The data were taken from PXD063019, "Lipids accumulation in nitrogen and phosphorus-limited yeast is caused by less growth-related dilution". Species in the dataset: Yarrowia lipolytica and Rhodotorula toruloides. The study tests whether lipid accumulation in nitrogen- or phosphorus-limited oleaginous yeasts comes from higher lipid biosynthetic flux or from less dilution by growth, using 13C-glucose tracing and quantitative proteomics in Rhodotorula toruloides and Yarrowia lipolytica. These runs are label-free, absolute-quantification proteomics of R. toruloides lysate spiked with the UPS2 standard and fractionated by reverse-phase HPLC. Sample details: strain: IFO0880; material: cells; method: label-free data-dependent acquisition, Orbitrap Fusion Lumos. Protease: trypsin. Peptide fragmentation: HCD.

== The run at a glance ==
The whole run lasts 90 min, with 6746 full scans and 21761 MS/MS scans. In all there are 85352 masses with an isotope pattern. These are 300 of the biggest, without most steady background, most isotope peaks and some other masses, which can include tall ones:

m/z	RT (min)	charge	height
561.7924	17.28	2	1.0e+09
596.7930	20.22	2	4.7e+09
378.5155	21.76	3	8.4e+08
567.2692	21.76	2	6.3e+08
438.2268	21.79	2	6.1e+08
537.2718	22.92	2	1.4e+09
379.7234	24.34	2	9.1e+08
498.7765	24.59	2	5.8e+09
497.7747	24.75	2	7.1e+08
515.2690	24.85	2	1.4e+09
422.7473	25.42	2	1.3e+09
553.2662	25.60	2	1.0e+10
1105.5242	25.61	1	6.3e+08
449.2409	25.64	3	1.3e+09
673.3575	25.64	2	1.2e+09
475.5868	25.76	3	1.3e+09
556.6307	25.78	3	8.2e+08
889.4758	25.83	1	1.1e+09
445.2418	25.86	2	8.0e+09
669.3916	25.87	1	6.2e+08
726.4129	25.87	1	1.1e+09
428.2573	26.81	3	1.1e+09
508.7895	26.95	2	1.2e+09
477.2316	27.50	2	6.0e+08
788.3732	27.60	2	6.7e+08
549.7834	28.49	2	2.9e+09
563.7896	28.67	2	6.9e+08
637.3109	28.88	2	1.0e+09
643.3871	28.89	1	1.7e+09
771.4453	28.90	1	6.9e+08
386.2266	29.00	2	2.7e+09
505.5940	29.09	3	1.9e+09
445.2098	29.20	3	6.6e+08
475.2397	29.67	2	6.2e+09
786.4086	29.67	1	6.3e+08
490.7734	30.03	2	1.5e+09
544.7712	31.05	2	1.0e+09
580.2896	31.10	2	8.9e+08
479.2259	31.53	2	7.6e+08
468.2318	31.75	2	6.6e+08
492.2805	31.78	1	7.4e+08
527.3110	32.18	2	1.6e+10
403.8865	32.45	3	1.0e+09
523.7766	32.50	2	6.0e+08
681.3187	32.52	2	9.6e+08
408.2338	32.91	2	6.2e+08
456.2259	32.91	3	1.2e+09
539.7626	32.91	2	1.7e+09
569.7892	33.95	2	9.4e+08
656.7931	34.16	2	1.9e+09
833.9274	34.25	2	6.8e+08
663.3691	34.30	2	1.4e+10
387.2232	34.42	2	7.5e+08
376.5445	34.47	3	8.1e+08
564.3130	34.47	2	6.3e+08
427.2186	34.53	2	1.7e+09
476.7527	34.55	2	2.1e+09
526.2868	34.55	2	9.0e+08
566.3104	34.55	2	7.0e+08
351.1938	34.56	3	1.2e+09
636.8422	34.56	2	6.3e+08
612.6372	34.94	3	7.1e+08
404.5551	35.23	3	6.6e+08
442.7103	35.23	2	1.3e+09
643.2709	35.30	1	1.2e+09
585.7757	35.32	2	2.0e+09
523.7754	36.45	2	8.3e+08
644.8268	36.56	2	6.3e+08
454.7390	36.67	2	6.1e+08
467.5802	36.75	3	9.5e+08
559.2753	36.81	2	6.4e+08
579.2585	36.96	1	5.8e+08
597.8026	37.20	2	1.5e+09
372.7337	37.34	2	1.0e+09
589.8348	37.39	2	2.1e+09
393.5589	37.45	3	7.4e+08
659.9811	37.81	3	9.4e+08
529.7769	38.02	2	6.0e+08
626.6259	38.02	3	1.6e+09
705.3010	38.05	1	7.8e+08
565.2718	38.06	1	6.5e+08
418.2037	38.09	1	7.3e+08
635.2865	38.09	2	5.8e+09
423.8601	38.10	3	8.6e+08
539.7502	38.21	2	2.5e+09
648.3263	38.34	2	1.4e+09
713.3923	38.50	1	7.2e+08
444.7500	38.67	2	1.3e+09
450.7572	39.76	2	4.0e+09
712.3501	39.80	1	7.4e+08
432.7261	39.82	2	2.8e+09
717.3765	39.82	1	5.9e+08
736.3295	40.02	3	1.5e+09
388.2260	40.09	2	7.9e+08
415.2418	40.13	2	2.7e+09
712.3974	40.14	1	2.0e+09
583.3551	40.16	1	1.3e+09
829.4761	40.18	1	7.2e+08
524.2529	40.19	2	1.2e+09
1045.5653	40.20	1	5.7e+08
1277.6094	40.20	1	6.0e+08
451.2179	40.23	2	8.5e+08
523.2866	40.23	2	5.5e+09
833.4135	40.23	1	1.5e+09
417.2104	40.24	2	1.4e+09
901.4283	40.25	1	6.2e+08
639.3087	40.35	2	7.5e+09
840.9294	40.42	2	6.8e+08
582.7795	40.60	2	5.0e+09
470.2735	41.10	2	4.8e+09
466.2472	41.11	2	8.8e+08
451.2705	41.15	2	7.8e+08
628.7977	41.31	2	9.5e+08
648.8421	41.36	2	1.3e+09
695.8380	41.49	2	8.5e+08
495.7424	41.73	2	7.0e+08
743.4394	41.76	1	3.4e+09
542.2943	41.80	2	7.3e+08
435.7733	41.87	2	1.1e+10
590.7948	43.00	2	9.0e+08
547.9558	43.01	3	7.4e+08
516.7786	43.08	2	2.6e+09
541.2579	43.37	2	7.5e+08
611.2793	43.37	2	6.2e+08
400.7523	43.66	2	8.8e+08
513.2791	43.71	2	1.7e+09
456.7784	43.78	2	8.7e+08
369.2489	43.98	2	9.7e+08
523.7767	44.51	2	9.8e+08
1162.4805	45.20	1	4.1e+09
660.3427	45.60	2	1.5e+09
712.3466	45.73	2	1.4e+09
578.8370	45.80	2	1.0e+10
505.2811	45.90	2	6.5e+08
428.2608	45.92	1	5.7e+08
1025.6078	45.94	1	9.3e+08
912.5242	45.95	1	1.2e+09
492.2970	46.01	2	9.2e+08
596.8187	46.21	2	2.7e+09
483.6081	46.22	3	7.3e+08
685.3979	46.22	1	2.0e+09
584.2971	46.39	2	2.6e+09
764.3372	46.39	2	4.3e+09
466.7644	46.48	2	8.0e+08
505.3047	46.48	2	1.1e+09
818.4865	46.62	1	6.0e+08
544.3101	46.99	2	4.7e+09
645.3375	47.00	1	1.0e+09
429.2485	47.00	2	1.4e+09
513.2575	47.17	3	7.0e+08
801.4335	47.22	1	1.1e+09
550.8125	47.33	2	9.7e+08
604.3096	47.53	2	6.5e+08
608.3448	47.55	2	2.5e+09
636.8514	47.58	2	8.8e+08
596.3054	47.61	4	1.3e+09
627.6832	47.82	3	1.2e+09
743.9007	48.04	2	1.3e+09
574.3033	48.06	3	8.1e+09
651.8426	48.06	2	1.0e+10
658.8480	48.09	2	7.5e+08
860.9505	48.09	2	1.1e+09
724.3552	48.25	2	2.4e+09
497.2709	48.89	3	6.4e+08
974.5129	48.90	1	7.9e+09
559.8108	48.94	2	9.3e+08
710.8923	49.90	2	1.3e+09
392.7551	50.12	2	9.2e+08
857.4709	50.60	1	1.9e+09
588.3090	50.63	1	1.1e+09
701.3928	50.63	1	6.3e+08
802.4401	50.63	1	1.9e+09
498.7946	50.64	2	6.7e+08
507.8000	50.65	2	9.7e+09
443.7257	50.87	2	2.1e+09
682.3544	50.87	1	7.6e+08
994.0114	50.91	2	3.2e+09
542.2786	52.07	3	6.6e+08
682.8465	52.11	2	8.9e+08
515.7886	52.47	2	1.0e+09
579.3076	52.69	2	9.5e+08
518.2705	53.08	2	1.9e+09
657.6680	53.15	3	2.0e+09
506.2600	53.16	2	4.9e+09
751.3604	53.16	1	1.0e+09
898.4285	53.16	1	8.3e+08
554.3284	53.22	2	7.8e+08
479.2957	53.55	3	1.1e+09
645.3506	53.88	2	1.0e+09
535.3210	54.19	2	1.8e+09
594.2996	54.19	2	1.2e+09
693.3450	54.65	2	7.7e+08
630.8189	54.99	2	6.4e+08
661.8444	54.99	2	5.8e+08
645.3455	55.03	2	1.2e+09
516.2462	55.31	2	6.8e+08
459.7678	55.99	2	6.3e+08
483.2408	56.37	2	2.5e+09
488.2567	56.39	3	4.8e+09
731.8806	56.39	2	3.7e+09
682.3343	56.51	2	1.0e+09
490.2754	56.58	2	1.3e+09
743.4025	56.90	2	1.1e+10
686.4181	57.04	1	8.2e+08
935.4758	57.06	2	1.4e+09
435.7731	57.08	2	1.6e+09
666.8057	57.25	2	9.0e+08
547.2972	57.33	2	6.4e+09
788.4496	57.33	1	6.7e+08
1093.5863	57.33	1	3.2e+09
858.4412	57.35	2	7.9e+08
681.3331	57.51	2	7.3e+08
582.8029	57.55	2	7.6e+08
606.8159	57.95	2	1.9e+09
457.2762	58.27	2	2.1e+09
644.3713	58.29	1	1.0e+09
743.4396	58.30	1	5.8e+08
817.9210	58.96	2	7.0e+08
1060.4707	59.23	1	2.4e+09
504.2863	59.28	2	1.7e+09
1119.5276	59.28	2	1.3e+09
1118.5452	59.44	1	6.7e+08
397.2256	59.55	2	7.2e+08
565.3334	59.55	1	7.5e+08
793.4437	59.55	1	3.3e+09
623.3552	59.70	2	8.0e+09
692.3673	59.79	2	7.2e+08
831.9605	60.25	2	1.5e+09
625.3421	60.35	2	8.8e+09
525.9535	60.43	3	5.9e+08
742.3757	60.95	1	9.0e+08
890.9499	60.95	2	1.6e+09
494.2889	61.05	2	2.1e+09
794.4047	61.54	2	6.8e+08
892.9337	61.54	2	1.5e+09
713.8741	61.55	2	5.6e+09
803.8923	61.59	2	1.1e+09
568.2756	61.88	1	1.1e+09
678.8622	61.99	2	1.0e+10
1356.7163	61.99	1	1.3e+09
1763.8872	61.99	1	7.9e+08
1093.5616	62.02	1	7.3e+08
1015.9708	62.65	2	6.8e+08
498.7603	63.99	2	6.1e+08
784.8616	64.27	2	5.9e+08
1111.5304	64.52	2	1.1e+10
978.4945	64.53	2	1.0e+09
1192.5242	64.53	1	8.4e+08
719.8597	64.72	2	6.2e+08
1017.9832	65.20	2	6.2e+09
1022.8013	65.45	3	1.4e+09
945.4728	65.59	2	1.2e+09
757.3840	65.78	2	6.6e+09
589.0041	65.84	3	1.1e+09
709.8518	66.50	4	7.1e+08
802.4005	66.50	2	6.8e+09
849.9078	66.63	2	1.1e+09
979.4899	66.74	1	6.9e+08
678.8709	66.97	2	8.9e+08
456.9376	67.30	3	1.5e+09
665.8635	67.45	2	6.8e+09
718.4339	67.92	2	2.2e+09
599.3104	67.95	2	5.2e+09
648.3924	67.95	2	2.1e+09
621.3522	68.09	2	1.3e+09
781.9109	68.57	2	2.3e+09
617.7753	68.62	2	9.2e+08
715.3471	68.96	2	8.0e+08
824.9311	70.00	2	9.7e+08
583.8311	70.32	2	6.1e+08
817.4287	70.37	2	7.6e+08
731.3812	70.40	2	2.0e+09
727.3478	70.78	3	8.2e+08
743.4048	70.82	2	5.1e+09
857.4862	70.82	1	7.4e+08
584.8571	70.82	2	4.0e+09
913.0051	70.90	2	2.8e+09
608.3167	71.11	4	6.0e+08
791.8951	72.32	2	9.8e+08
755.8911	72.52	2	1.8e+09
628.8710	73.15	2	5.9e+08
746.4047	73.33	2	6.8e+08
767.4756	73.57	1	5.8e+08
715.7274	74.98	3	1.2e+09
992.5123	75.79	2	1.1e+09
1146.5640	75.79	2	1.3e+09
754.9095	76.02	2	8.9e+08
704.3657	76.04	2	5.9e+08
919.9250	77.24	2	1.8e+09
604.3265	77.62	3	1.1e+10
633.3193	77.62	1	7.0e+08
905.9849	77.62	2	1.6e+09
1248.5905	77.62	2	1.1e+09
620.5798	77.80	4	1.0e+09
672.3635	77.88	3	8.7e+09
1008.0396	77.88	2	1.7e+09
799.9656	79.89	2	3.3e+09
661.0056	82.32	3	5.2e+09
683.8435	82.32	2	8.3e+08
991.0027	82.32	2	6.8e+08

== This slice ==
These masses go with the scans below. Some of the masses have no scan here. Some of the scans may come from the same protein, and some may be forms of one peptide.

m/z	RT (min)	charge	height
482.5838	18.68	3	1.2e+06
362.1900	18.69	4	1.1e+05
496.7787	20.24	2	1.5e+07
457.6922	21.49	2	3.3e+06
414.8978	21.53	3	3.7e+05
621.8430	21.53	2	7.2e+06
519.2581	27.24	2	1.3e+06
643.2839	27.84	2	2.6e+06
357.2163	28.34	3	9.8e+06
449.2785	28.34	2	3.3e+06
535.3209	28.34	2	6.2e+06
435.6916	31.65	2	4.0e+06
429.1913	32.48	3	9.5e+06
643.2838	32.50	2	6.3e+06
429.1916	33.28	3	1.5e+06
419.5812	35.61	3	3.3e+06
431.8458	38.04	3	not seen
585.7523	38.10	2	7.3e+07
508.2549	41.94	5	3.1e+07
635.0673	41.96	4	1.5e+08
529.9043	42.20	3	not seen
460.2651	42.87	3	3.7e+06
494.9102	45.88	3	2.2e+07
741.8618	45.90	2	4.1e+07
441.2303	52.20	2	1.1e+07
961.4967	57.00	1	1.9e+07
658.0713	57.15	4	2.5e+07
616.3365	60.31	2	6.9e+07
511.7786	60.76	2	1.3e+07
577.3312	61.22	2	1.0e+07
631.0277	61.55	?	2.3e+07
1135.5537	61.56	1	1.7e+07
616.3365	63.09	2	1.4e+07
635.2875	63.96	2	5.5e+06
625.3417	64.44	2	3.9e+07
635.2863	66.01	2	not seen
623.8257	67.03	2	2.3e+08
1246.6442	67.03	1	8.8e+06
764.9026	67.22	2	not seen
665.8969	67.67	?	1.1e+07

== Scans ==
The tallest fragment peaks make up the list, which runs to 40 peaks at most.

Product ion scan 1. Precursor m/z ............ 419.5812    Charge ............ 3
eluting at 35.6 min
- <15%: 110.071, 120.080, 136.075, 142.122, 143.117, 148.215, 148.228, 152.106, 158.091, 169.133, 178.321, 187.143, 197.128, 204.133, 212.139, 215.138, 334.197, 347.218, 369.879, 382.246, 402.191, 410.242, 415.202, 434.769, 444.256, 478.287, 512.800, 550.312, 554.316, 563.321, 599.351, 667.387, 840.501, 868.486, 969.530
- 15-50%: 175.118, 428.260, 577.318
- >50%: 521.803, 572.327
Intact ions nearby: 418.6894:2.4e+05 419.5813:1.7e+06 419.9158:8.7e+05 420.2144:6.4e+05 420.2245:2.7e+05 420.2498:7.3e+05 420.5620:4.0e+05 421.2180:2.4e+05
Best candidate: LTSSLRPVVER, secure
From: BY PROTMAP: gi|647399608|emb|CDR44506.1| RHTO0S09e05138g1_1 [Rhodosporidium toruloides] (FGENESH: predicted gene_11.134, A0A0K3CM68)
Annotation: y1-17 = 158.091, y1 = 175.118, a2 = 187.143, b2-18 = 197.128, b2 = 215.138, y7(2+) = 434.769, SSLR internal = 444.256, y8(2+) = 478.287, y9-18(2+) = 512.800, y9(2+) = 521.803, y10-18(2+) = 563.321, y10(2+) = 572.327, y5 = 599.351

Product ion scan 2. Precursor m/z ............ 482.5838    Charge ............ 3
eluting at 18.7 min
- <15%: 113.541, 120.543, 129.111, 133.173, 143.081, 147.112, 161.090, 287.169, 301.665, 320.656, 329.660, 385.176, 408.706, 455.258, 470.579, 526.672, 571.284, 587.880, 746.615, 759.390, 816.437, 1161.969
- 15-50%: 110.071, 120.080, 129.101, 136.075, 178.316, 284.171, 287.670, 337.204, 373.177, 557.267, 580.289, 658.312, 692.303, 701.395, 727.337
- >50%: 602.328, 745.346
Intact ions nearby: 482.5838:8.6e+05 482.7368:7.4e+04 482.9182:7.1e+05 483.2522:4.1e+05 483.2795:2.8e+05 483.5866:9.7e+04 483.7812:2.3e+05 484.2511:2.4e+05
Best candidate: TGKPAFVSTSGEHK, secure
From: BY PROTMAP: gi|647399608|emb|CDR44506.1| RHTO0S09e05138g1_1 [Rhodosporidium toruloides] (FGENESH: predicted gene_11.134, A0A0K3CM68)
Annotation: imm. H = 110.071, imm. F = 120.080, y1-18 = 129.101, y1 = 147.112, y2 = 284.171, b3 = 287.169, b6(2+) = 301.665, y6-18(2+) = 320.656, y6(2+) = 329.660, y7(2+) = 373.177, b5 = 455.258, y5 = 557.267, y11-18(2+) = 571.284, y11(2+) = 580.289, b6 = 602.328, y6 = 658.312, b7 = 701.395, y7-18 = 727.337, y7 = 745.346

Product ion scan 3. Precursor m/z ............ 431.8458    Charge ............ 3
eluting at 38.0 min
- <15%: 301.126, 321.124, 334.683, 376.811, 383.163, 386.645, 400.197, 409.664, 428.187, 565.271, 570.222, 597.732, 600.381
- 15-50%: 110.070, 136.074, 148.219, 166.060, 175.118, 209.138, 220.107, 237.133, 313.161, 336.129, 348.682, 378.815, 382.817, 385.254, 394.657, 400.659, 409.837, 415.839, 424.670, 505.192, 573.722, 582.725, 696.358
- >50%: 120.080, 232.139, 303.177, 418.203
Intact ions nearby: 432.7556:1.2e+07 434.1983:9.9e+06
Best candidate: unknown

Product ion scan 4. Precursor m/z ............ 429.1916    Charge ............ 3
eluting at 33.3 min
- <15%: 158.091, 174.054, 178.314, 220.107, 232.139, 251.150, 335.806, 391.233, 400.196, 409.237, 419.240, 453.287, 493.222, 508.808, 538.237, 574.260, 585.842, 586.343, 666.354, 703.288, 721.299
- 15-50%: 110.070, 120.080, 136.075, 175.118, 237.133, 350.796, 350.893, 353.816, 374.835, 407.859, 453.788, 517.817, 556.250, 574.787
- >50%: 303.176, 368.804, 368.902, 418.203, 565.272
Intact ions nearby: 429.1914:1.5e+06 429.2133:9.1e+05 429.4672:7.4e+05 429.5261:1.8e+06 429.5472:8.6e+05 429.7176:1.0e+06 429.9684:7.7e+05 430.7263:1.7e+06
Best candidate: VHYSSM(ox)FDAGR, secure
From: ADP/ATP translocase (Rt10032_c19g6129, A0A511KP11)
Annotation: imm. H = 110.070, imm. F = 120.080, imm. Y = 136.075, y1-17 = 158.091, y1 = 175.118, y2 = 232.139, b2 = 237.133, y3 = 303.176, b3 = 400.196, parent-64(3+) = 407.859, y4 = 418.203, b5-18 = 556.250, y5 = 565.272, b5 = 574.260, b6-18 = 703.288, b6 = 721.299

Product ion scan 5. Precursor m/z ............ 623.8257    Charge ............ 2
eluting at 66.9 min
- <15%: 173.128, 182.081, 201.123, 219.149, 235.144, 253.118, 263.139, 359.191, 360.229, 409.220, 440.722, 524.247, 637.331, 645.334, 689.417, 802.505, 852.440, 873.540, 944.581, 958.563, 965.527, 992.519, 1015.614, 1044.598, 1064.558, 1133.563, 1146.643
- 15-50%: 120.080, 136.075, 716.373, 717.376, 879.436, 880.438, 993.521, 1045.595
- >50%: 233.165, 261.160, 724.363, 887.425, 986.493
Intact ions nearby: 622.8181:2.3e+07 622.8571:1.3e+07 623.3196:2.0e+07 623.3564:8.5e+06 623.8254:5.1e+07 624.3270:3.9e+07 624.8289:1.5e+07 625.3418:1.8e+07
Best candidate: LFVYSLDYAR, secure
From: ADP/ATP translocase (Rt10032_c19g6129, A0A511KP11)
Annotation: imm. F = 120.080, imm. Y = 136.075, SL-28 internal = 173.128, SL internal = 201.123, a2 = 233.165, VY-28 internal = 235.144, b2 = 261.160, VY internal = 263.139, b3 = 360.229, y3 = 409.220, y4 = 524.247, y5 = 637.331, y6 = 724.363, y7 = 887.425, y8 = 986.493, y9 = 1133.563

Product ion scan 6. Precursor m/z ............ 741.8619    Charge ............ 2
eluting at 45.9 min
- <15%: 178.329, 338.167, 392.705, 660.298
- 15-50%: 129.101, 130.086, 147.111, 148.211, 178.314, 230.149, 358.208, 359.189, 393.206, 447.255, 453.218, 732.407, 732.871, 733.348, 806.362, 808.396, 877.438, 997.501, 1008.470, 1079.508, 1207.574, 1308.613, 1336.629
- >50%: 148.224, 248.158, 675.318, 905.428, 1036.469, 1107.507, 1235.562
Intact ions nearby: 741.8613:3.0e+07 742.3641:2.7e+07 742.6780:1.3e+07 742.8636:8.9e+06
Best candidate: RGAFQDMVMAQTK, secure
From: BY PROTMAP: gi|647399608|emb|CDR44506.1| RHTO0S09e05138g1_1 [Rhodosporidium toruloides] (FGENESH: predicted gene_11.134, A0A0K3CM68)
Annotation: y1-18 = 129.101, y1-17 = 130.086, y1 = 147.111, y2-18 = 230.149, y2 = 248.158, b6(2+) = 338.167, y3-18 = 358.208, y3-17 = 359.189, y4 = 447.255, b8(2+) = 453.218, b12-17(2+) = 660.298, b6 = 675.318, parent-17(2+) = 733.348, b7 = 806.362, y7 = 808.396, a8 = 877.438, b8 = 905.428, a9 = 1008.470, b9 = 1036.469, a10 = 1079.508, b10 = 1107.507, a11 = 1207.574, b11 = 1235.562, y12-18 = 1308.613

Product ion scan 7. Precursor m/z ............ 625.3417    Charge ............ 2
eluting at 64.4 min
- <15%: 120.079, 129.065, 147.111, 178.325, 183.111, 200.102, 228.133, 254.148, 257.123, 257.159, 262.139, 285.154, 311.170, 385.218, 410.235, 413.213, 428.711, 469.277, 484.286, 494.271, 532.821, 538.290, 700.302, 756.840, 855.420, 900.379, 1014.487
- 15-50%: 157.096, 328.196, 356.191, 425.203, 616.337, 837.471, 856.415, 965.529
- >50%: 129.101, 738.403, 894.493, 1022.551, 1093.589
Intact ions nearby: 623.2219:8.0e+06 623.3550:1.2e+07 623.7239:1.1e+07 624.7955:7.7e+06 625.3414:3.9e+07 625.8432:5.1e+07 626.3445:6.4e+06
Best candidate: GVAGAGVLSLYDK, secure
From: ADP/ATP translocase (Rt10032_c19g6129, A0A511KP11)
Annotation: AG internal = 129.065, a2 = 129.101, y1 = 147.111, b2 = 157.096, AGA internal = 200.102, b3 = 228.133, AGAG internal = 257.123, a4 = 257.159, y2 = 262.139, b4 = 285.154, a5 = 328.196, b5 = 356.191, a6 = 385.218, y7-18(2+) = 410.235, b6 = 413.213, y3 = 425.203, b7-18 = 494.271, y4 = 538.290, parent-18(2+) = 616.337, y6 = 738.403, y7 = 837.471, y8 = 894.493, y9 = 965.529, y10 = 1022.551, y11 = 1093.589

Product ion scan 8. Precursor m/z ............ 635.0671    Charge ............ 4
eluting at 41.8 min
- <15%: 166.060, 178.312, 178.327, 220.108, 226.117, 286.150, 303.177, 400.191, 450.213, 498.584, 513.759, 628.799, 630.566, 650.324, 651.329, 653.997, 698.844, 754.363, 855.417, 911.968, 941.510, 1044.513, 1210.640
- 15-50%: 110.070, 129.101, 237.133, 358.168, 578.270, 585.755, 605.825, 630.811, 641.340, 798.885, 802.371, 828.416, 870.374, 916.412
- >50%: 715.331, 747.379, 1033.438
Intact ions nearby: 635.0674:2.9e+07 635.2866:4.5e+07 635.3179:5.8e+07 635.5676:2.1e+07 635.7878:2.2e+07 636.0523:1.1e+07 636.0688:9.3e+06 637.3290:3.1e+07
Best candidate: REPGSTSSNKPDAPTALLHQMGSR, secure
From: BY PROTMAP: gi|647399608|emb|CDR44506.1| RHTO0S09e05138g1_1 [Rhodosporidium toruloides] (FGENESH: predicted gene_11.134, A0A0K3CM68)
Annotation: imm. H = 110.070, b2 = 286.150, b7(2+) = 358.168, y4 = 450.213, y14(3+) = 498.584, b10-18(2+) = 513.759, y5 = 578.270, y11(2+) = 605.825, b12(2+) = 628.799, parent-18(4+) = 630.566, parent-17(4+) = 630.811, y12(2+) = 641.340, b19(3+) = 653.997, y13(2+) = 698.844, b7 = 715.331, y14(2+) = 747.379, b15-18(2+) = 754.363, b16(2+) = 798.885, b8 = 802.371, y7 = 828.416, b17(2+) = 855.417, b18(2+) = 911.968, b9 = 916.412, y8 = 941.510, b10 = 1044.513, y11 = 1210.640

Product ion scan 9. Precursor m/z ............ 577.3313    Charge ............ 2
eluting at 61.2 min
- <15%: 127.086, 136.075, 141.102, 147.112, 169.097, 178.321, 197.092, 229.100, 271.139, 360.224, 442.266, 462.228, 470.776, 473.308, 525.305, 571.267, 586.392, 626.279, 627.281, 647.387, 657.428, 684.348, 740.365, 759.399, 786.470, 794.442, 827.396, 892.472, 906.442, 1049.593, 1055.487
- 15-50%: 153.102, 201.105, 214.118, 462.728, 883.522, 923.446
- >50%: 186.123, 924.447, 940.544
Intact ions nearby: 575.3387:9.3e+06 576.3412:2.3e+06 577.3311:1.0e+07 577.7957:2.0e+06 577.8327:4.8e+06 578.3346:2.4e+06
Best candidate: NVGPEALLNVK, secure
From: BY PROTMAP: gi|647399608|emb|CDR44506.1| RHTO0S09e05138g1_1 [Rhodosporidium toruloides] (FGENESH: predicted gene_11.134, A0A0K3CM68)
Annotation: y1 = 147.112, a2 = 186.123, b2-17 = 197.092, b2 = 214.118, b3 = 271.139, y3 = 360.224, y8(2+) = 442.266, y9(2+) = 470.776, y4 = 473.308, y5 = 586.392, y6 = 657.428, y7 = 786.470, b8 = 794.442, y8 = 883.522, y9 = 940.544

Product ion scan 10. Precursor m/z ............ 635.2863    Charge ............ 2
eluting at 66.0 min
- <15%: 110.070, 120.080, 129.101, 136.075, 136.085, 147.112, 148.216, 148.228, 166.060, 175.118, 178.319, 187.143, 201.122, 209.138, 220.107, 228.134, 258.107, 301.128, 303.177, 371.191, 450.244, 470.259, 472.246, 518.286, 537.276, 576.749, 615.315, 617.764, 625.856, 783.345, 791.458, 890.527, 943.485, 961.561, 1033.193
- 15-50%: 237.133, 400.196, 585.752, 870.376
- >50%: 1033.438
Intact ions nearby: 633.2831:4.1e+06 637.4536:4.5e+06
Relative to scan 4, the neutral mass is about 15.99 Da lighter. The peaks in common include that scan's b2, b3, y1 and y3.
Best candidate: VHYSSMFDAGR, secure
From: ADP/ATP translocase (Rt10032_c19g6129, A0A511KP11)
Annotation: imm. H = 110.070, imm. F = 120.080, imm. Y = 136.075, y1 = 175.118, a2 = 209.138, b2 = 237.133, HY internal = 301.128, y3 = 303.177, b3 = 400.196, y10-18(2+) = 576.749, y10(2+) = 585.752, y7 = 783.345, y8 = 870.376, y9 = 1033.438

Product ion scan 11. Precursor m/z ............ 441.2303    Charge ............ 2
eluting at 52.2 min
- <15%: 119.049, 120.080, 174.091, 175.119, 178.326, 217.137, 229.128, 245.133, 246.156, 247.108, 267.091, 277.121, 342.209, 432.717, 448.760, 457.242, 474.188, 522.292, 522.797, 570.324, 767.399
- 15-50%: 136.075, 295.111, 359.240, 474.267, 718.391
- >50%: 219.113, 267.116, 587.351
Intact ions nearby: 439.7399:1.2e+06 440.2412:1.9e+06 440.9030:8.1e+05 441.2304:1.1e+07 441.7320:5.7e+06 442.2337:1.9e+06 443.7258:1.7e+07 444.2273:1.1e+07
Best candidate: YMIDLAR, secure
From: BY PROTMAP: gi|647399608|emb|CDR44506.1| RHTO0S09e05138g1_1 [Rhodosporidium toruloides] (FGENESH: predicted gene_11.134, A0A0K3CM68)
Annotation: imm. Y = 136.075, y1 = 175.119, MI-28 internal = 217.137, y2-17 = 229.128, MI internal = 245.133, y2 = 246.156, a2 = 267.116, b2 = 295.111, y3 = 359.240, parent-17(2+) = 432.717, y4-17 = 457.242, y4 = 474.267, y5-17 = 570.324, y5 = 587.351, y6 = 718.391

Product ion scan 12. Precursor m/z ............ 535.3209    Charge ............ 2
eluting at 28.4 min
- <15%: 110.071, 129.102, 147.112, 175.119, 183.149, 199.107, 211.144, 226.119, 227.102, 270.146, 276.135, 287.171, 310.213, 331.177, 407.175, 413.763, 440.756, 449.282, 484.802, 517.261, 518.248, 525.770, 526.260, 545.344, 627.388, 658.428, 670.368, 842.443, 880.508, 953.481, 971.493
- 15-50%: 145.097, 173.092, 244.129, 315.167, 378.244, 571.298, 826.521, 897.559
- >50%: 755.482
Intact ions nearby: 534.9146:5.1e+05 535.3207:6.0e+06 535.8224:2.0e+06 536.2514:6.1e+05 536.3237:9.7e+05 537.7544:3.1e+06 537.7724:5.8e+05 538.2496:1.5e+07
Best candidate: TAAAPIERIK, secure
From: ADP/ATP translocase (Rt10032_c19g6129, A0A511KP11)
Annotation: y1-18 = 129.102, a2 = 145.097, y1 = 147.112, b2 = 173.092, PI-28 internal = 183.149, PI internal = 211.144, b3-18 = 226.119, b3 = 244.129, a4 = 287.171, b4 = 315.167, y6(2+) = 378.244, y7(2+) = 413.763, y8(2+) = 449.282, y9(2+) = 484.802, y4 = 545.344, y5 = 658.428, y6 = 755.482, y7 = 826.521, y8 = 897.559

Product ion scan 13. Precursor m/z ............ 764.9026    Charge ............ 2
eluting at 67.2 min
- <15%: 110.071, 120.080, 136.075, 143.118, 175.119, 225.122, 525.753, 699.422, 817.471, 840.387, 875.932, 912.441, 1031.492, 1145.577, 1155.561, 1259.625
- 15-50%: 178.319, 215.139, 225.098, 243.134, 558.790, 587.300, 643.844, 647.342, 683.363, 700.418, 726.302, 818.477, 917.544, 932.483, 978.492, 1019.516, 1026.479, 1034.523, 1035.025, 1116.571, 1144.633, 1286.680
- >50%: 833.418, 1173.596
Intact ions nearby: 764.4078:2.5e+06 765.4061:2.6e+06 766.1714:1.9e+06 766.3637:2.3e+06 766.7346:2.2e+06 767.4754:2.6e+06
Best candidate: ELIGPSVWGESNIK, secure
From: BY PROTMAP: gi|647399608|emb|CDR44506.1| RHTO0S09e05138g1_1 [Rhodosporidium toruloides] (FGENESH: predicted gene_11.134, A0A0K3CM68)
Annotation: a2 = 215.139, b2-18 = 225.122, b2 = 243.134, y10(2+) = 558.790, y11(2+) = 587.300, y12(2+) = 643.844, y6 = 647.342, y7 = 833.418, y8 = 932.483, y9 = 1019.516, y10 = 1116.571, b11 = 1155.561, y11 = 1173.596, y12 = 1286.680

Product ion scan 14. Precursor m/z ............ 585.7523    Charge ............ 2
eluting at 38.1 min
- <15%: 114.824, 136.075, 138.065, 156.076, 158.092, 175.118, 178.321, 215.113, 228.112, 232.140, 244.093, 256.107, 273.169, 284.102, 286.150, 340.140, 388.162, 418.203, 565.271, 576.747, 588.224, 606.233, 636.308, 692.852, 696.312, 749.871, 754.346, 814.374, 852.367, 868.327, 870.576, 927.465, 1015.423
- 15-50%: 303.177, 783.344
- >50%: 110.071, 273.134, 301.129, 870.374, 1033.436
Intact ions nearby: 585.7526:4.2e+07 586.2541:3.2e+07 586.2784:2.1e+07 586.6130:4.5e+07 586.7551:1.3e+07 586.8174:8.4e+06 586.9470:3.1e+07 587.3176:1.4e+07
Against scan 10, the neutral mass is about 99.07 Da lighter. Shared peaks include scan 10's y1, y3, y7, y8 and y9. Moved by the same mass: that scan's b3 to 301.129 (b2 here).
Best candidate: HYSSMFDAGR, secure
From: ADP/ATP translocase (Rt10032_c19g6129, A0A511KP11)
Annotation: imm. H = 110.071, imm. Y = 136.075, y1-17 = 158.092, y1 = 175.118, y2-17 = 215.113, y2 = 232.140, DAG internal = 244.093, a2 = 273.134, y3-17 = 286.150, b2 = 301.129, y3 = 303.177, b3 = 388.162, y4 = 418.203, y5 = 565.271, parent-18(2+) = 576.747, b5-18 = 588.224, b5 = 606.233, y6 = 696.312, y7 = 783.344, y8-18 = 852.367, b7 = 868.327, y8 = 870.374, y9-18 = 1015.423, y9 = 1033.436

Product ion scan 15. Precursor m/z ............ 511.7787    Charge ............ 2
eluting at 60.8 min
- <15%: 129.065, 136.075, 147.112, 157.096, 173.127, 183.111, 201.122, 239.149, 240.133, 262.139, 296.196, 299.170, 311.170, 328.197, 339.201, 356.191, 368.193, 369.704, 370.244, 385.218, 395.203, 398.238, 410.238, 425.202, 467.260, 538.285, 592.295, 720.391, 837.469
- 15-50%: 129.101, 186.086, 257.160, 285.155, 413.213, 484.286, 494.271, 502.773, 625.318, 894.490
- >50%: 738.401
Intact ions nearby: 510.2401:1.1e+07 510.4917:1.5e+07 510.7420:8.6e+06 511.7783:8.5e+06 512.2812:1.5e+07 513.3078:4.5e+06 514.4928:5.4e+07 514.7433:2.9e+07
Against scan 7, this peptide measures about 227.13 Da lighter. Shared peaks include scan 7's y1, y2, y3, y4, y6, y7 and y8. Moved by the same mass: scan 7's b5 to 129.065 (b2 here), b6 to 186.086 (b3 here).
Best candidate: GAGVLSLYDK, secure
From: ADP/ATP translocase (Rt10032_c19g6129, A0A511KP11)
Annotation: b2 = 129.065, y1-18 = 129.101, imm. Y = 136.075, y1 = 147.112, GV internal = 157.096, LS-28 internal = 173.127, LS-18 internal = 183.111, b3 = 186.086, LS internal = 201.122, a4 = 257.160, y2 = 262.139, b4 = 285.155, y6(2+) = 369.704, a5 = 370.244, b5 = 398.238, y3 = 425.202, b6-18 = 467.260, parent-18(2+) = 502.773, y4 = 538.285, y5 = 625.318, y6-18 = 720.391, y6 = 738.401, y7 = 837.469, y8 = 894.490

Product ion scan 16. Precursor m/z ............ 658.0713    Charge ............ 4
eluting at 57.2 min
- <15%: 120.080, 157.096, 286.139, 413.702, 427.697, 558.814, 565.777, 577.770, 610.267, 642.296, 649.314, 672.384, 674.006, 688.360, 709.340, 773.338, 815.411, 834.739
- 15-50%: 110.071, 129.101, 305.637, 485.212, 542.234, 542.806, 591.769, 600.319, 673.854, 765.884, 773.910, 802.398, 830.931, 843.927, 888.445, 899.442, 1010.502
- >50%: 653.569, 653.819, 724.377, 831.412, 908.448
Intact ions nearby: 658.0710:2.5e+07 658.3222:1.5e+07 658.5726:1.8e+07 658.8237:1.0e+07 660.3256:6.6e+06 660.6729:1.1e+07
Best candidate: HSNRDPFDNVTFDAQGRPVVAMR, secure
From: MIT domain-containing protein (FGENESH: predicted gene_4.7, A0A0K3CCV5)
Annotation: imm. H = 110.071, imm. F = 120.080, b5(2+) = 305.637, b7(2+) = 427.697, b8(2+) = 485.212, b9(2+) = 542.234, y10(2+) = 542.806, b10(2+) = 591.769, y11(2+) = 600.319, b5 = 610.267, b11(2+) = 642.296, parent-18(4+) = 653.569, parent-17(4+) = 653.819, y6 = 672.384, y12(2+) = 673.854, y18(3+) = 674.006, y13(2+) = 724.377, b13(2+) = 773.338, y14(2+) = 773.910, y21(3+) = 802.398, y15(2+) = 830.931, y22(3+) = 831.412, y16(2+) = 888.445, y18(2+) = 1010.502

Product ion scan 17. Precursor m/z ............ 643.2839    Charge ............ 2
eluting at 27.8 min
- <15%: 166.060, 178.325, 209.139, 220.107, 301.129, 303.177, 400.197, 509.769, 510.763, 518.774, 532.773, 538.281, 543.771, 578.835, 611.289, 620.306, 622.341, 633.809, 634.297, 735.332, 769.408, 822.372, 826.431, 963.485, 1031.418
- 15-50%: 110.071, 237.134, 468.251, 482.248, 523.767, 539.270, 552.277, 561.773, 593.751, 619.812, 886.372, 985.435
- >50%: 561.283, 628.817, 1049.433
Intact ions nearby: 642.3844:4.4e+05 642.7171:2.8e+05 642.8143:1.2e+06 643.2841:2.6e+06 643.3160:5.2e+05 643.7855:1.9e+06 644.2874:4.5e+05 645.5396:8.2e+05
Same neutral mass as scan 4, at another charge, but 5 min earlier. Recurring here: that scan's b2, b3 and y3.
Best candidate: VHYSSM(ox)FDAGR, probable
From: ADP/ATP translocase (Rt10032_c19g6129, A0A511KP11)
Annotation: imm. H = 110.071, a2 = 209.139, b2 = 237.134, y3 = 303.177, b3 = 400.197, y10(2+) = 593.751, parent-64(2+) = 611.289, y8-64 = 822.372, y8 = 886.372, y9-64 = 985.435, y9-18 = 1031.418, y9 = 1049.433

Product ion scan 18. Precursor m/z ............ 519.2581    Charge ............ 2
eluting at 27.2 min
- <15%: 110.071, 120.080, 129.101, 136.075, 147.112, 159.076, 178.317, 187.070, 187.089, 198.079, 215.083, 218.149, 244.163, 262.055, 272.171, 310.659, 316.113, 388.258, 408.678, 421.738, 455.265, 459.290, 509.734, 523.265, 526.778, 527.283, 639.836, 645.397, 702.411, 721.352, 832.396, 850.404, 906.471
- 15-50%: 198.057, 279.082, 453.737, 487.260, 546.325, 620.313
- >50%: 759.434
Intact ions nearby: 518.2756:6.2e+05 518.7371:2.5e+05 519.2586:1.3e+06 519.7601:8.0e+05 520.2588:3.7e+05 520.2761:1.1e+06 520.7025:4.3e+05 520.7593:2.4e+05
Best candidate: MM(ox)GGVSAAVAK, secure
From: ADP/ATP translocase (Rt10032_c19g6129, A0A511KP11)
Annotation: y1-18 = 129.101, y1 = 147.112, SA internal = 159.076, b2-64 = 215.083, y2 = 218.149, b2 = 279.082, y4 = 388.258, y10-64(2+) = 421.738, y10(2+) = 453.737, y5 = 459.290, parent-64(2+) = 487.260, y6 = 546.325, y7 = 645.397, y8 = 702.411, y9 = 759.434, y10 = 906.471

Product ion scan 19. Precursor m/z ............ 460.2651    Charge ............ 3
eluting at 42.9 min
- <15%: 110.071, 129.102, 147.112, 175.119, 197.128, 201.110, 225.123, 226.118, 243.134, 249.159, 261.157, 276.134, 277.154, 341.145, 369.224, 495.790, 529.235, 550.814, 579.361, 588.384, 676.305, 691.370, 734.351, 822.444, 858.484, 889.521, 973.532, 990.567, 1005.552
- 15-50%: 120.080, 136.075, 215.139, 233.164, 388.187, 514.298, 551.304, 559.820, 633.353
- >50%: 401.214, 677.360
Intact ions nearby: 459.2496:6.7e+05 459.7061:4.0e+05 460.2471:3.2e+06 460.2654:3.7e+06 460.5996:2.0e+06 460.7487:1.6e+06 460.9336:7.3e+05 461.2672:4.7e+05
Best candidate: IFQTYRPLVNK, secure
From: BY PROTMAP: gi|647399608|emb|CDR44506.1| RHTO0S09e05138g1_1 [Rhodosporidium toruloides] (FGENESH: predicted gene_11.134, A0A0K3CM68)
Annotation: imm. F = 120.080, y1-18 = 129.102, imm. Y = 136.075, y1 = 147.112, a2 = 233.164, b2 = 261.157, y8(2+) = 495.790, b9-18(2+) = 550.814, b9-17(2+) = 551.304, b9(2+) = 559.820, y10(2+) = 633.353, y7 = 889.521, y8-17 = 973.532, y8 = 990.567

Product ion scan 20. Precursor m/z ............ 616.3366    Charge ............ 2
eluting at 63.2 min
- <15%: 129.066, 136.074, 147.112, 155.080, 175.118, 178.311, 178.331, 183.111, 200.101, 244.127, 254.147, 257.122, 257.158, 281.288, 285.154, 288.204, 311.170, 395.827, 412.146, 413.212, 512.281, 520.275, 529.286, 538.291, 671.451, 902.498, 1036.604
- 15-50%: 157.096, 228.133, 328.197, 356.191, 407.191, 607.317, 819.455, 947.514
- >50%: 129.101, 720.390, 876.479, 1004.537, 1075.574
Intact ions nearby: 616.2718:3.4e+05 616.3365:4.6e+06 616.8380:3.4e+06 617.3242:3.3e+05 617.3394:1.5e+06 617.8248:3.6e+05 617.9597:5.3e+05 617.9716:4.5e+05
Against scan 7, the neutral mass is about 18.01 Da lighter. The peaks in common include that scan's b2, b3, b4, b5, b6 and y1. Shifted by that mass: that scan's y2 to 244.127, y3 to 407.191, y4 to 520.275, y6 to 720.390, y7 to 819.455.
Best candidate: GVAGAGVLSLYD(-h2o)K, probable
From: ADP/ATP translocase (Rt10032_c19g6129, A0A511KP11)
Annotation: AG internal = 129.066, a2 = 129.101, imm. Y = 136.074, y1 = 147.112, b2 = 157.096, AGA internal = 200.101, b3 = 228.133, y2 = 244.127, AGAG internal = 257.122, a4 = 257.158, b4 = 285.154, a5 = 328.197, b5 = 356.191, y3 = 407.191, b6 = 413.212, b7 = 512.281, y4 = 520.275, y11-18(2+) = 529.286, y11(2+) = 538.291, y6 = 720.390, y7 = 819.455, y8 = 876.479, y9 = 947.514, y10 = 1004.537, y11 = 1075.574

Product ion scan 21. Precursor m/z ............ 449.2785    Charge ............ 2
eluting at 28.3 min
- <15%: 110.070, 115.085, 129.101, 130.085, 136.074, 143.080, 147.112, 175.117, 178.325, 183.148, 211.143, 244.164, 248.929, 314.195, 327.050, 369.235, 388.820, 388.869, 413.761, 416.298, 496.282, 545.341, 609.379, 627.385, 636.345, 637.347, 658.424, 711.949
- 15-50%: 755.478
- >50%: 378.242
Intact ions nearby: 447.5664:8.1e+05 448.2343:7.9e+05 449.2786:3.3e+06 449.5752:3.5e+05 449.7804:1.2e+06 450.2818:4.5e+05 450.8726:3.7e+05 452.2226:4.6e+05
Compared with scan 12, the neutral mass is about 172.08 Da lighter. The two peak together, so the shorter may have broken off the longer in the ion source. Shared peaks include that scan's y1, y4, y5, y6, y6(2+) and y7(2+). Moved by the same mass: scan 12's b4 to 143.080 (b2 here).
Best candidate: AAPIERIK, secure
From: ADP/ATP translocase (Rt10032_c19g6129, A0A511KP11)
Annotation: a2 = 115.085, y1-18 = 129.101, y1-17 = 130.085, b2 = 143.080, y1 = 147.112, PI-28 internal = 183.148, PI internal = 211.143, y6-18(2+) = 369.235, y6(2+) = 378.242, y7(2+) = 413.761, y3 = 416.298, y4 = 545.341, y5 = 658.424, y6 = 755.478

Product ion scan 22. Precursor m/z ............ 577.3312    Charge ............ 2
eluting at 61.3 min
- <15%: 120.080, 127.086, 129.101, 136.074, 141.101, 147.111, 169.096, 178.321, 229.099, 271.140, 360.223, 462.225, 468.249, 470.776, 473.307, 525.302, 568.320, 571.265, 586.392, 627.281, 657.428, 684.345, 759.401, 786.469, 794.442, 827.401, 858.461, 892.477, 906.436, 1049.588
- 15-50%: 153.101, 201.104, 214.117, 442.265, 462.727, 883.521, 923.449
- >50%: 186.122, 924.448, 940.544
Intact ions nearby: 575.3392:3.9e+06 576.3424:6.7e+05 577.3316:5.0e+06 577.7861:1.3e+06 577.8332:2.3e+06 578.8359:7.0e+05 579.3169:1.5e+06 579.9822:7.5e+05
The same precursor as scan 9 and at about the same time. Recurring here: scan 9's y4, y5, y6, y7, y8, y8(2+), y9 and y9(2+).
Best candidate: NVGPEALLNVK, secure
From: BY PROTMAP: gi|647399608|emb|CDR44506.1| RHTO0S09e05138g1_1 [Rhodosporidium toruloides] (FGENESH: predicted gene_11.134, A0A0K3CM68)
Annotation: y1-18 = 129.101, y1 = 147.111, a2 = 186.122, b2 = 214.117, b3 = 271.140, y3 = 360.223, y8(2+) = 442.265, y9(2+) = 470.776, y4 = 473.307, parent-18(2+) = 568.320, y5 = 586.392, y6 = 657.428, y7 = 786.469, b8 = 794.442, y8 = 883.521, y9 = 940.544

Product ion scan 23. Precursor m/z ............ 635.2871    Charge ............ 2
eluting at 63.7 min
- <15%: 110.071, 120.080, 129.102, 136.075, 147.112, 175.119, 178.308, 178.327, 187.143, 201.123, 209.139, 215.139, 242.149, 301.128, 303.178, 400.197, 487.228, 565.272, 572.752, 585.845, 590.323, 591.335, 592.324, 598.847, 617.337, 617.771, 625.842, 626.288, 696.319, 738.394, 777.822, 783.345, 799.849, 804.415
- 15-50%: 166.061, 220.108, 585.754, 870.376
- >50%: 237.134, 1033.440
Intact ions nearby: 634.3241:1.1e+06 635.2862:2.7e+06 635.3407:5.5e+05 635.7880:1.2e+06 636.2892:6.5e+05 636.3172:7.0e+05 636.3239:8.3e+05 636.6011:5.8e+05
Same precursor as scan 10, but 2 min earlier. Recurring here: scan 10's b2, b3, y1, y3, y7, y8, y9 and y10(2+).
Best candidate: VHYSSMFDAGR, secure
From: ADP/ATP translocase (Rt10032_c19g6129, A0A511KP11)
Annotation: imm. H = 110.071, imm. F = 120.080, imm. Y = 136.075, y1 = 175.119, a2 = 209.139, b2 = 237.134, HY internal = 301.128, y3 = 303.178, b3 = 400.197, b4 = 487.228, y5 = 565.272, y10(2+) = 585.754, parent-18(2+) = 626.288, y6 = 696.319, y7 = 783.345, y8 = 870.376, y9 = 1033.440

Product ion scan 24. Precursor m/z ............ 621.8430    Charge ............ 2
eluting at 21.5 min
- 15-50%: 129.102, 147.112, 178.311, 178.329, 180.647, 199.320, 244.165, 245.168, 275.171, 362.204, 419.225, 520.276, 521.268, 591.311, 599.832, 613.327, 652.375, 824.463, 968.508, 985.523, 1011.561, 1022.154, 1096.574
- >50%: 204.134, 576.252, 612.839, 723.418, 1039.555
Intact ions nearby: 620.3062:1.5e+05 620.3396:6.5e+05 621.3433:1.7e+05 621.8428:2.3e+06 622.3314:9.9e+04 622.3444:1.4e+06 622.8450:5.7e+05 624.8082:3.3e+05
Best candidate: RTPSPLATGSAGK, secure
From: UPF0183 domain protein (FGENESH: predicted gene_11.257, A0A0K3CN54)
Annotation: y1-18 = 129.102, y1 = 147.112, y2 = 204.134, y3 = 275.171, y4 = 362.204, y5 = 419.225, y6 = 520.276, y7 = 591.311, parent-18(2+) = 612.839, parent-17(2+) = 613.327, b6 = 652.375, b7 = 723.418, b8 = 824.463, b10 = 968.508, y11 = 985.523, a11 = 1011.561, b11 = 1039.555, b12 = 1096.574

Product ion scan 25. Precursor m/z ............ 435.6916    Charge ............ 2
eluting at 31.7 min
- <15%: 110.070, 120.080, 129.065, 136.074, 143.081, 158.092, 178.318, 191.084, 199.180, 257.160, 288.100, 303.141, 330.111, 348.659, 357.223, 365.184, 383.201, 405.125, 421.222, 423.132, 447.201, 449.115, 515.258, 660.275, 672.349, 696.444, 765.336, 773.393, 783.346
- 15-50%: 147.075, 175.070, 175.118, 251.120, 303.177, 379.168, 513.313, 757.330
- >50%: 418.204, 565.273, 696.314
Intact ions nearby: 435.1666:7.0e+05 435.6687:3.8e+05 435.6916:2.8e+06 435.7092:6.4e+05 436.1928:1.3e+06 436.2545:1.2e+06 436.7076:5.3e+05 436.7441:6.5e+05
Relative to scan 14, this peptide measures about 300.12 Da lighter. The peaks in common include scan 14's y1, y3, y4, y5, y6 and y7.
Best candidate: SSMFDAGR, secure
From: ADP/ATP translocase (Rt10032_c19g6129, A0A511KP11)
Annotation: imm. F = 120.080, AG internal = 129.065, a2 = 147.075, y1-17 = 158.092, b2 = 175.070, y1 = 175.118, b3-18 = 288.100, y3 = 303.177, y6(2+) = 348.659, y4 = 418.204, y5 = 565.273, y6 = 696.314, y7-18 = 765.336, y7 = 783.346

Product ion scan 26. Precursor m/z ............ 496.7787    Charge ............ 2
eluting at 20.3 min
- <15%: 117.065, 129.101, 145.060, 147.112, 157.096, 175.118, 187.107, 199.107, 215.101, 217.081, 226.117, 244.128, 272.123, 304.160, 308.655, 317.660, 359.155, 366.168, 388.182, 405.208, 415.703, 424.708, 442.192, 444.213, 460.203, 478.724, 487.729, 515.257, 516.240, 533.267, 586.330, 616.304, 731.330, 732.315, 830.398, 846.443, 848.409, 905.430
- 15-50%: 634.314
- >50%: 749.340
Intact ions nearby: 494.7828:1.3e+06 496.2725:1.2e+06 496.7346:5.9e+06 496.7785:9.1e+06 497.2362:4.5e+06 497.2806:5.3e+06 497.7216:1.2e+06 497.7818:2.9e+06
Best candidate: SGRLATPYK, outside chance
From: ADP/ATP translocase (Rt10032_c19g6129, A0A511KP11), if the peptide is right
Annotation: a2 = 117.065, y1-18 = 129.101, b2 = 145.060, y1 = 147.112, b6 = 586.330, b8 = 846.443

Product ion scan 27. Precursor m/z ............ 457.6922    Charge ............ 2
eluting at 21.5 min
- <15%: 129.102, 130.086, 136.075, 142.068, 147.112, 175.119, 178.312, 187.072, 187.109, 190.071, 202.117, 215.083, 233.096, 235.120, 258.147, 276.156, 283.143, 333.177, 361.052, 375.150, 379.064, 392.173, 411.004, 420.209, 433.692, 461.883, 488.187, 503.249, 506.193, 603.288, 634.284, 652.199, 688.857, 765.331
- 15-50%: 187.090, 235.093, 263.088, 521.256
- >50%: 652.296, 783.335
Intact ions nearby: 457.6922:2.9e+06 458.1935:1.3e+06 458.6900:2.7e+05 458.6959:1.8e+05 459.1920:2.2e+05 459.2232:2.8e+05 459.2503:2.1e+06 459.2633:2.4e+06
Best candidate: MMMTSGEK, secure
From: ADP/ATP translocase (Rt10032_c19g6129, A0A511KP11)
Annotation: y1-18 = 129.102, y1-17 = 130.086, y1 = 147.112, GE internal = 187.072, MT-18 internal = 215.083, MT internal = 233.096, a2 = 235.093, y2-18 = 258.147, b2 = 263.088, y2 = 276.156, y3 = 333.177, TSGE internal = 375.150, y7(2+) = 392.173, y4 = 420.209, y5-18 = 503.249, y5 = 521.256, y6-18 = 634.284, y6 = 652.296, y7-18 = 765.331, y7 = 783.335

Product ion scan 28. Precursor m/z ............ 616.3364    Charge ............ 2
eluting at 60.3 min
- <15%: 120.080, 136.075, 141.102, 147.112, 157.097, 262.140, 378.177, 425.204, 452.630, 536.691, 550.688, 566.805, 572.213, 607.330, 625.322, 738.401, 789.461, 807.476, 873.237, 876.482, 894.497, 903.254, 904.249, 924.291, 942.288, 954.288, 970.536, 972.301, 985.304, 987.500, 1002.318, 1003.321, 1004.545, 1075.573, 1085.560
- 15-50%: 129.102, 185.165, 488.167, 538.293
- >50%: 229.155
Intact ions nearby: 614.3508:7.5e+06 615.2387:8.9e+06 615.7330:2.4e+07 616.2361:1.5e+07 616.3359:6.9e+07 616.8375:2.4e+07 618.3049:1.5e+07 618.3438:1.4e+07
Best candidate: no peptide assigned

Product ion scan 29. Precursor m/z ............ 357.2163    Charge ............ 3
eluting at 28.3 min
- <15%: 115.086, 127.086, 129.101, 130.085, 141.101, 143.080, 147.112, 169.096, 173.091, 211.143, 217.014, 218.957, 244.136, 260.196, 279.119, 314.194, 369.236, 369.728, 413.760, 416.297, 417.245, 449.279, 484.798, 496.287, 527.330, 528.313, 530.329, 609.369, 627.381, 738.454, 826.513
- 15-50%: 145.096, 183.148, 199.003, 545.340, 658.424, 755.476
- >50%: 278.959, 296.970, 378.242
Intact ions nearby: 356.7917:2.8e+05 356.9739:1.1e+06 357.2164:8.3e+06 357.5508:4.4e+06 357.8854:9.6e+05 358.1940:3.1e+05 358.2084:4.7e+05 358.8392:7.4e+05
The same neutral mass as scan 12, at another charge and at about the same time. Shared peaks include scan 12's y4, y5, y6, y6(2+), y7, y7(2+), y8(2+) and y9(2+).
Best candidate: TAAAPIERIK, secure
From: ADP/ATP translocase (Rt10032_c19g6129, A0A511KP11)
Annotation: AA-28 internal = 115.086, y1-18 = 129.101, y1-17 = 130.085, AP-28 internal = 141.101, AA internal = 143.080, a2 = 145.096, y1 = 147.112, AP internal = 169.096, b2 = 173.091, PI-28 internal = 183.148, PI internal = 211.143, y2 = 260.196, y6-18(2+) = 369.236, y6-17(2+) = 369.728, y6(2+) = 378.242, y7(2+) = 413.760, y3 = 416.297, y8(2+) = 449.279, y9(2+) = 484.798, PIER internal = 496.287, y4-18 = 527.330, y4-17 = 528.313, y4 = 545.340, PIERI internal = 609.369, y5 = 658.424, y6-17 = 738.454, y6 = 755.476, y7 = 826.513

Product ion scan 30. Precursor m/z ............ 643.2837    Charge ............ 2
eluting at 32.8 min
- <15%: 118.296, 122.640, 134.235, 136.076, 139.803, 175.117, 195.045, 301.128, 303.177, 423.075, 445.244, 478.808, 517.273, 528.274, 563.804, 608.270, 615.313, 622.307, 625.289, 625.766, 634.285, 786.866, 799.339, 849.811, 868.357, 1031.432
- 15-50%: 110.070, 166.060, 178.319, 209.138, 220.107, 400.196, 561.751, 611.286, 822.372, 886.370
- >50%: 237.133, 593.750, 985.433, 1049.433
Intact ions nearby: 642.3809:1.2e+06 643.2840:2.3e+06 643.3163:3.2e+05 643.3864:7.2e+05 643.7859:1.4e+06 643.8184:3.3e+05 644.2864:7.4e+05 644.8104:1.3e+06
Same neutral mass as scan 4, in a different charge state and at about the same time. The peaks in common include scan 4's b2, b3, y1 and y3.
Best candidate: VHYSSM(ox)FDAGR, secure
From: ADP/ATP translocase (Rt10032_c19g6129, A0A511KP11)
Annotation: imm. H = 110.070, imm. Y = 136.076, y1 = 175.117, a2 = 209.138, b2 = 237.133, HY internal = 301.128, y3 = 303.177, b3 = 400.196, y10-64(2+) = 561.751, y10(2+) = 593.750, parent-64(2+) = 611.286, y7 = 799.339, y8-64 = 822.372, b7 = 868.357, y8 = 886.370, y9-64 = 985.433, y9-18 = 1031.432, y9 = 1049.433

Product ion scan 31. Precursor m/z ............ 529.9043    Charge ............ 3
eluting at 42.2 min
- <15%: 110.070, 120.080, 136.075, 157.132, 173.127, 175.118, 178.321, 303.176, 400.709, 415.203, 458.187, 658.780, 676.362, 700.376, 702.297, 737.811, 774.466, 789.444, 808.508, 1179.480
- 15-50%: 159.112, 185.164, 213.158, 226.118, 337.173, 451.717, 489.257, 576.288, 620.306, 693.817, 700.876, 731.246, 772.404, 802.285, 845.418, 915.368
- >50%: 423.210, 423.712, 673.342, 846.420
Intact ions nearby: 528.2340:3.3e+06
Best candidate: LASHC(nem)YDPSWQR, secure
From: BY PROTMAP: gi|647399608|emb|CDR44506.1| RHTO0S09e05138g1_1 [Rhodosporidium toruloides] (FGENESH: predicted gene_11.134, A0A0K3CM68)
Annotation: imm. H = 110.070, imm. Y = 136.075, a2 = 157.132, y1 = 175.118, y2 = 303.176, y5(2+) = 337.173, b7(2+) = 458.187, y3 = 489.257, y4 = 576.288, y9(2+) = 658.780, y5 = 673.342, y10(2+) = 702.297, y11(2+) = 737.811, b7 = 915.368, y8 = 1179.480

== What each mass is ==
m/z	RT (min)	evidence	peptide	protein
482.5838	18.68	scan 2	TGKPAFVSTSGEHK	BY PROTMAP: gi|647399608|emb|CDR44506.1| RHTO0S09e05138g1_1 [Rhodosporidium toruloides] (A0A0K3CM68)
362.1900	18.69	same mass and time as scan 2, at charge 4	TGKPAFVSTSGEHK	BY PROTMAP: gi|647399608|emb|CDR44506.1| RHTO0S09e05138g1_1 [Rhodosporidium toruloides] (A0A0K3CM68)
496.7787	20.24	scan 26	SGRLATPYK (only a guess)	ADP/ATP translocase (A0A511KP11), if the peptide is right
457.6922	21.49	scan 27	MMMTSGEK	ADP/ATP translocase (A0A511KP11)
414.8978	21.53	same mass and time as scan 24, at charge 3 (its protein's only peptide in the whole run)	RTPSPLATGSAGK	UPF0183 domain protein (A0A0K3CN54) (rests on one peptide)
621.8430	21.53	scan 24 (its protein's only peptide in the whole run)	RTPSPLATGSAGK	UPF0183 domain protein (A0A0K3CN54) (rests on one peptide)
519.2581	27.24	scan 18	MM(ox)GGVSAAVAK	ADP/ATP translocase (A0A511KP11)
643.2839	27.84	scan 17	VHYSSM(ox)FDAGR	ADP/ATP translocase (A0A511KP11)
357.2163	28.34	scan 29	TAAAPIERIK	ADP/ATP translocase (A0A511KP11)
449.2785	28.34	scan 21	AAPIERIK	ADP/ATP translocase (A0A511KP11)
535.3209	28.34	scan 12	TAAAPIERIK	ADP/ATP translocase (A0A511KP11)
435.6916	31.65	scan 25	SSMFDAGR	ADP/ATP translocase (A0A511KP11)
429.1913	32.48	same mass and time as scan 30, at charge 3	VHYSSM(ox)FDAGR	ADP/ATP translocase (A0A511KP11)
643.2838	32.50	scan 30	VHYSSM(ox)FDAGR	ADP/ATP translocase (A0A511KP11)
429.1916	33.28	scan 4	VHYSSM(ox)FDAGR	ADP/ATP translocase (A0A511KP11)
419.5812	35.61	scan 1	LTSSLRPVVER	BY PROTMAP: gi|647399608|emb|CDR44506.1| RHTO0S09e05138g1_1 [Rhodosporidium toruloides] (A0A0K3CM68)
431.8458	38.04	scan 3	no label	-
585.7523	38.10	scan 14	HYSSMFDAGR	ADP/ATP translocase (A0A511KP11)
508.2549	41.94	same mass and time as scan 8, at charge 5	REPGSTSSNKPDAPTALLHQMGSR	BY PROTMAP: gi|647399608|emb|CDR44506.1| RHTO0S09e05138g1_1 [Rhodosporidium toruloides] (A0A0K3CM68)
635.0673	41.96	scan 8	REPGSTSSNKPDAPTALLHQMGSR	BY PROTMAP: gi|647399608|emb|CDR44506.1| RHTO0S09e05138g1_1 [Rhodosporidium toruloides] (A0A0K3CM68)
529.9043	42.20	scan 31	LASHC(nem)YDPSWQR	BY PROTMAP: gi|647399608|emb|CDR44506.1| RHTO0S09e05138g1_1 [Rhodosporidium toruloides] (A0A0K3CM68)
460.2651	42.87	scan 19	IFQTYRPLVNK	BY PROTMAP: gi|647399608|emb|CDR44506.1| RHTO0S09e05138g1_1 [Rhodosporidium toruloides] (A0A0K3CM68)
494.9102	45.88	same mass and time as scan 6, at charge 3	RGAFQDMVMAQTK	BY PROTMAP: gi|647399608|emb|CDR44506.1| RHTO0S09e05138g1_1 [Rhodosporidium toruloides] (A0A0K3CM68)
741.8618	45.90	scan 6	RGAFQDMVMAQTK	BY PROTMAP: gi|647399608|emb|CDR44506.1| RHTO0S09e05138g1_1 [Rhodosporidium toruloides] (A0A0K3CM68)
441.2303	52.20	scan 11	YMIDLAR	BY PROTMAP: gi|647399608|emb|CDR44506.1| RHTO0S09e05138g1_1 [Rhodosporidium toruloides] (A0A0K3CM68)
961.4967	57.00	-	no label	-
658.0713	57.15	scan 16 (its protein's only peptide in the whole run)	HSNRDPFDNVTFDAQGRPVVAMR	MIT domain-containing protein (A0A0K3CCV5) (rests on one peptide)
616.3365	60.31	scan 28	no label	-
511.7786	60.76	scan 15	GAGVLSLYDK	ADP/ATP translocase (A0A511KP11)
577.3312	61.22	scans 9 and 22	NVGPEALLNVK	BY PROTMAP: gi|647399608|emb|CDR44506.1| RHTO0S09e05138g1_1 [Rhodosporidium toruloides] (A0A0K3CM68)
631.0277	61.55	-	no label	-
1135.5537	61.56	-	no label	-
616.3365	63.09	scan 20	GVAGAGVLSLYD(-h2o)K	ADP/ATP translocase (A0A511KP11)
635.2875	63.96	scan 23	VHYSSMFDAGR	ADP/ATP translocase (A0A511KP11)
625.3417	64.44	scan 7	GVAGAGVLSLYDK	ADP/ATP translocase (A0A511KP11)
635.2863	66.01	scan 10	VHYSSMFDAGR	ADP/ATP translocase (A0A511KP11)
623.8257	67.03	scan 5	LFVYSLDYAR	ADP/ATP translocase (A0A511KP11)
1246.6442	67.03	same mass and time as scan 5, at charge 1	LFVYSLDYAR	ADP/ATP translocase (A0A511KP11)
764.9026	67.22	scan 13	ELIGPSVWGESNIK	BY PROTMAP: gi|647399608|emb|CDR44506.1| RHTO0S09e05138g1_1 [Rhodosporidium toruloides] (A0A0K3CM68)
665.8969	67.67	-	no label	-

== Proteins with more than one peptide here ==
- Scans 1, 2, 6, 8, 9, 11, 13, 19, 22 and 31: 9 peptides of BY PROTMAP: gi|647399608|emb|CDR44506.1| RHTO0S09e05138g1_1 [Rhodosporidium toruloides] (FGENESH: predicted gene_11.134, A0A0K3CM68). These scans cover residues 90-103, 271-281, 326-338, 991-1001, 1081-1087, 1149-1184, 2099-2112 and 2173-2183 of its 3720 residues.
- Scans 4, 5, 7, 10, 12, 14, 15, 17, 18, 20, 21, 23, 25, 27, 29 and 30: 10 peptides of ADP/ATP translocase (Rt10032_c19g6129, A0A511KP11). These scans cover residues 16-36, 132-141, 245-263 and 285-297 of its 312 residues. Scan 26 may belong here too.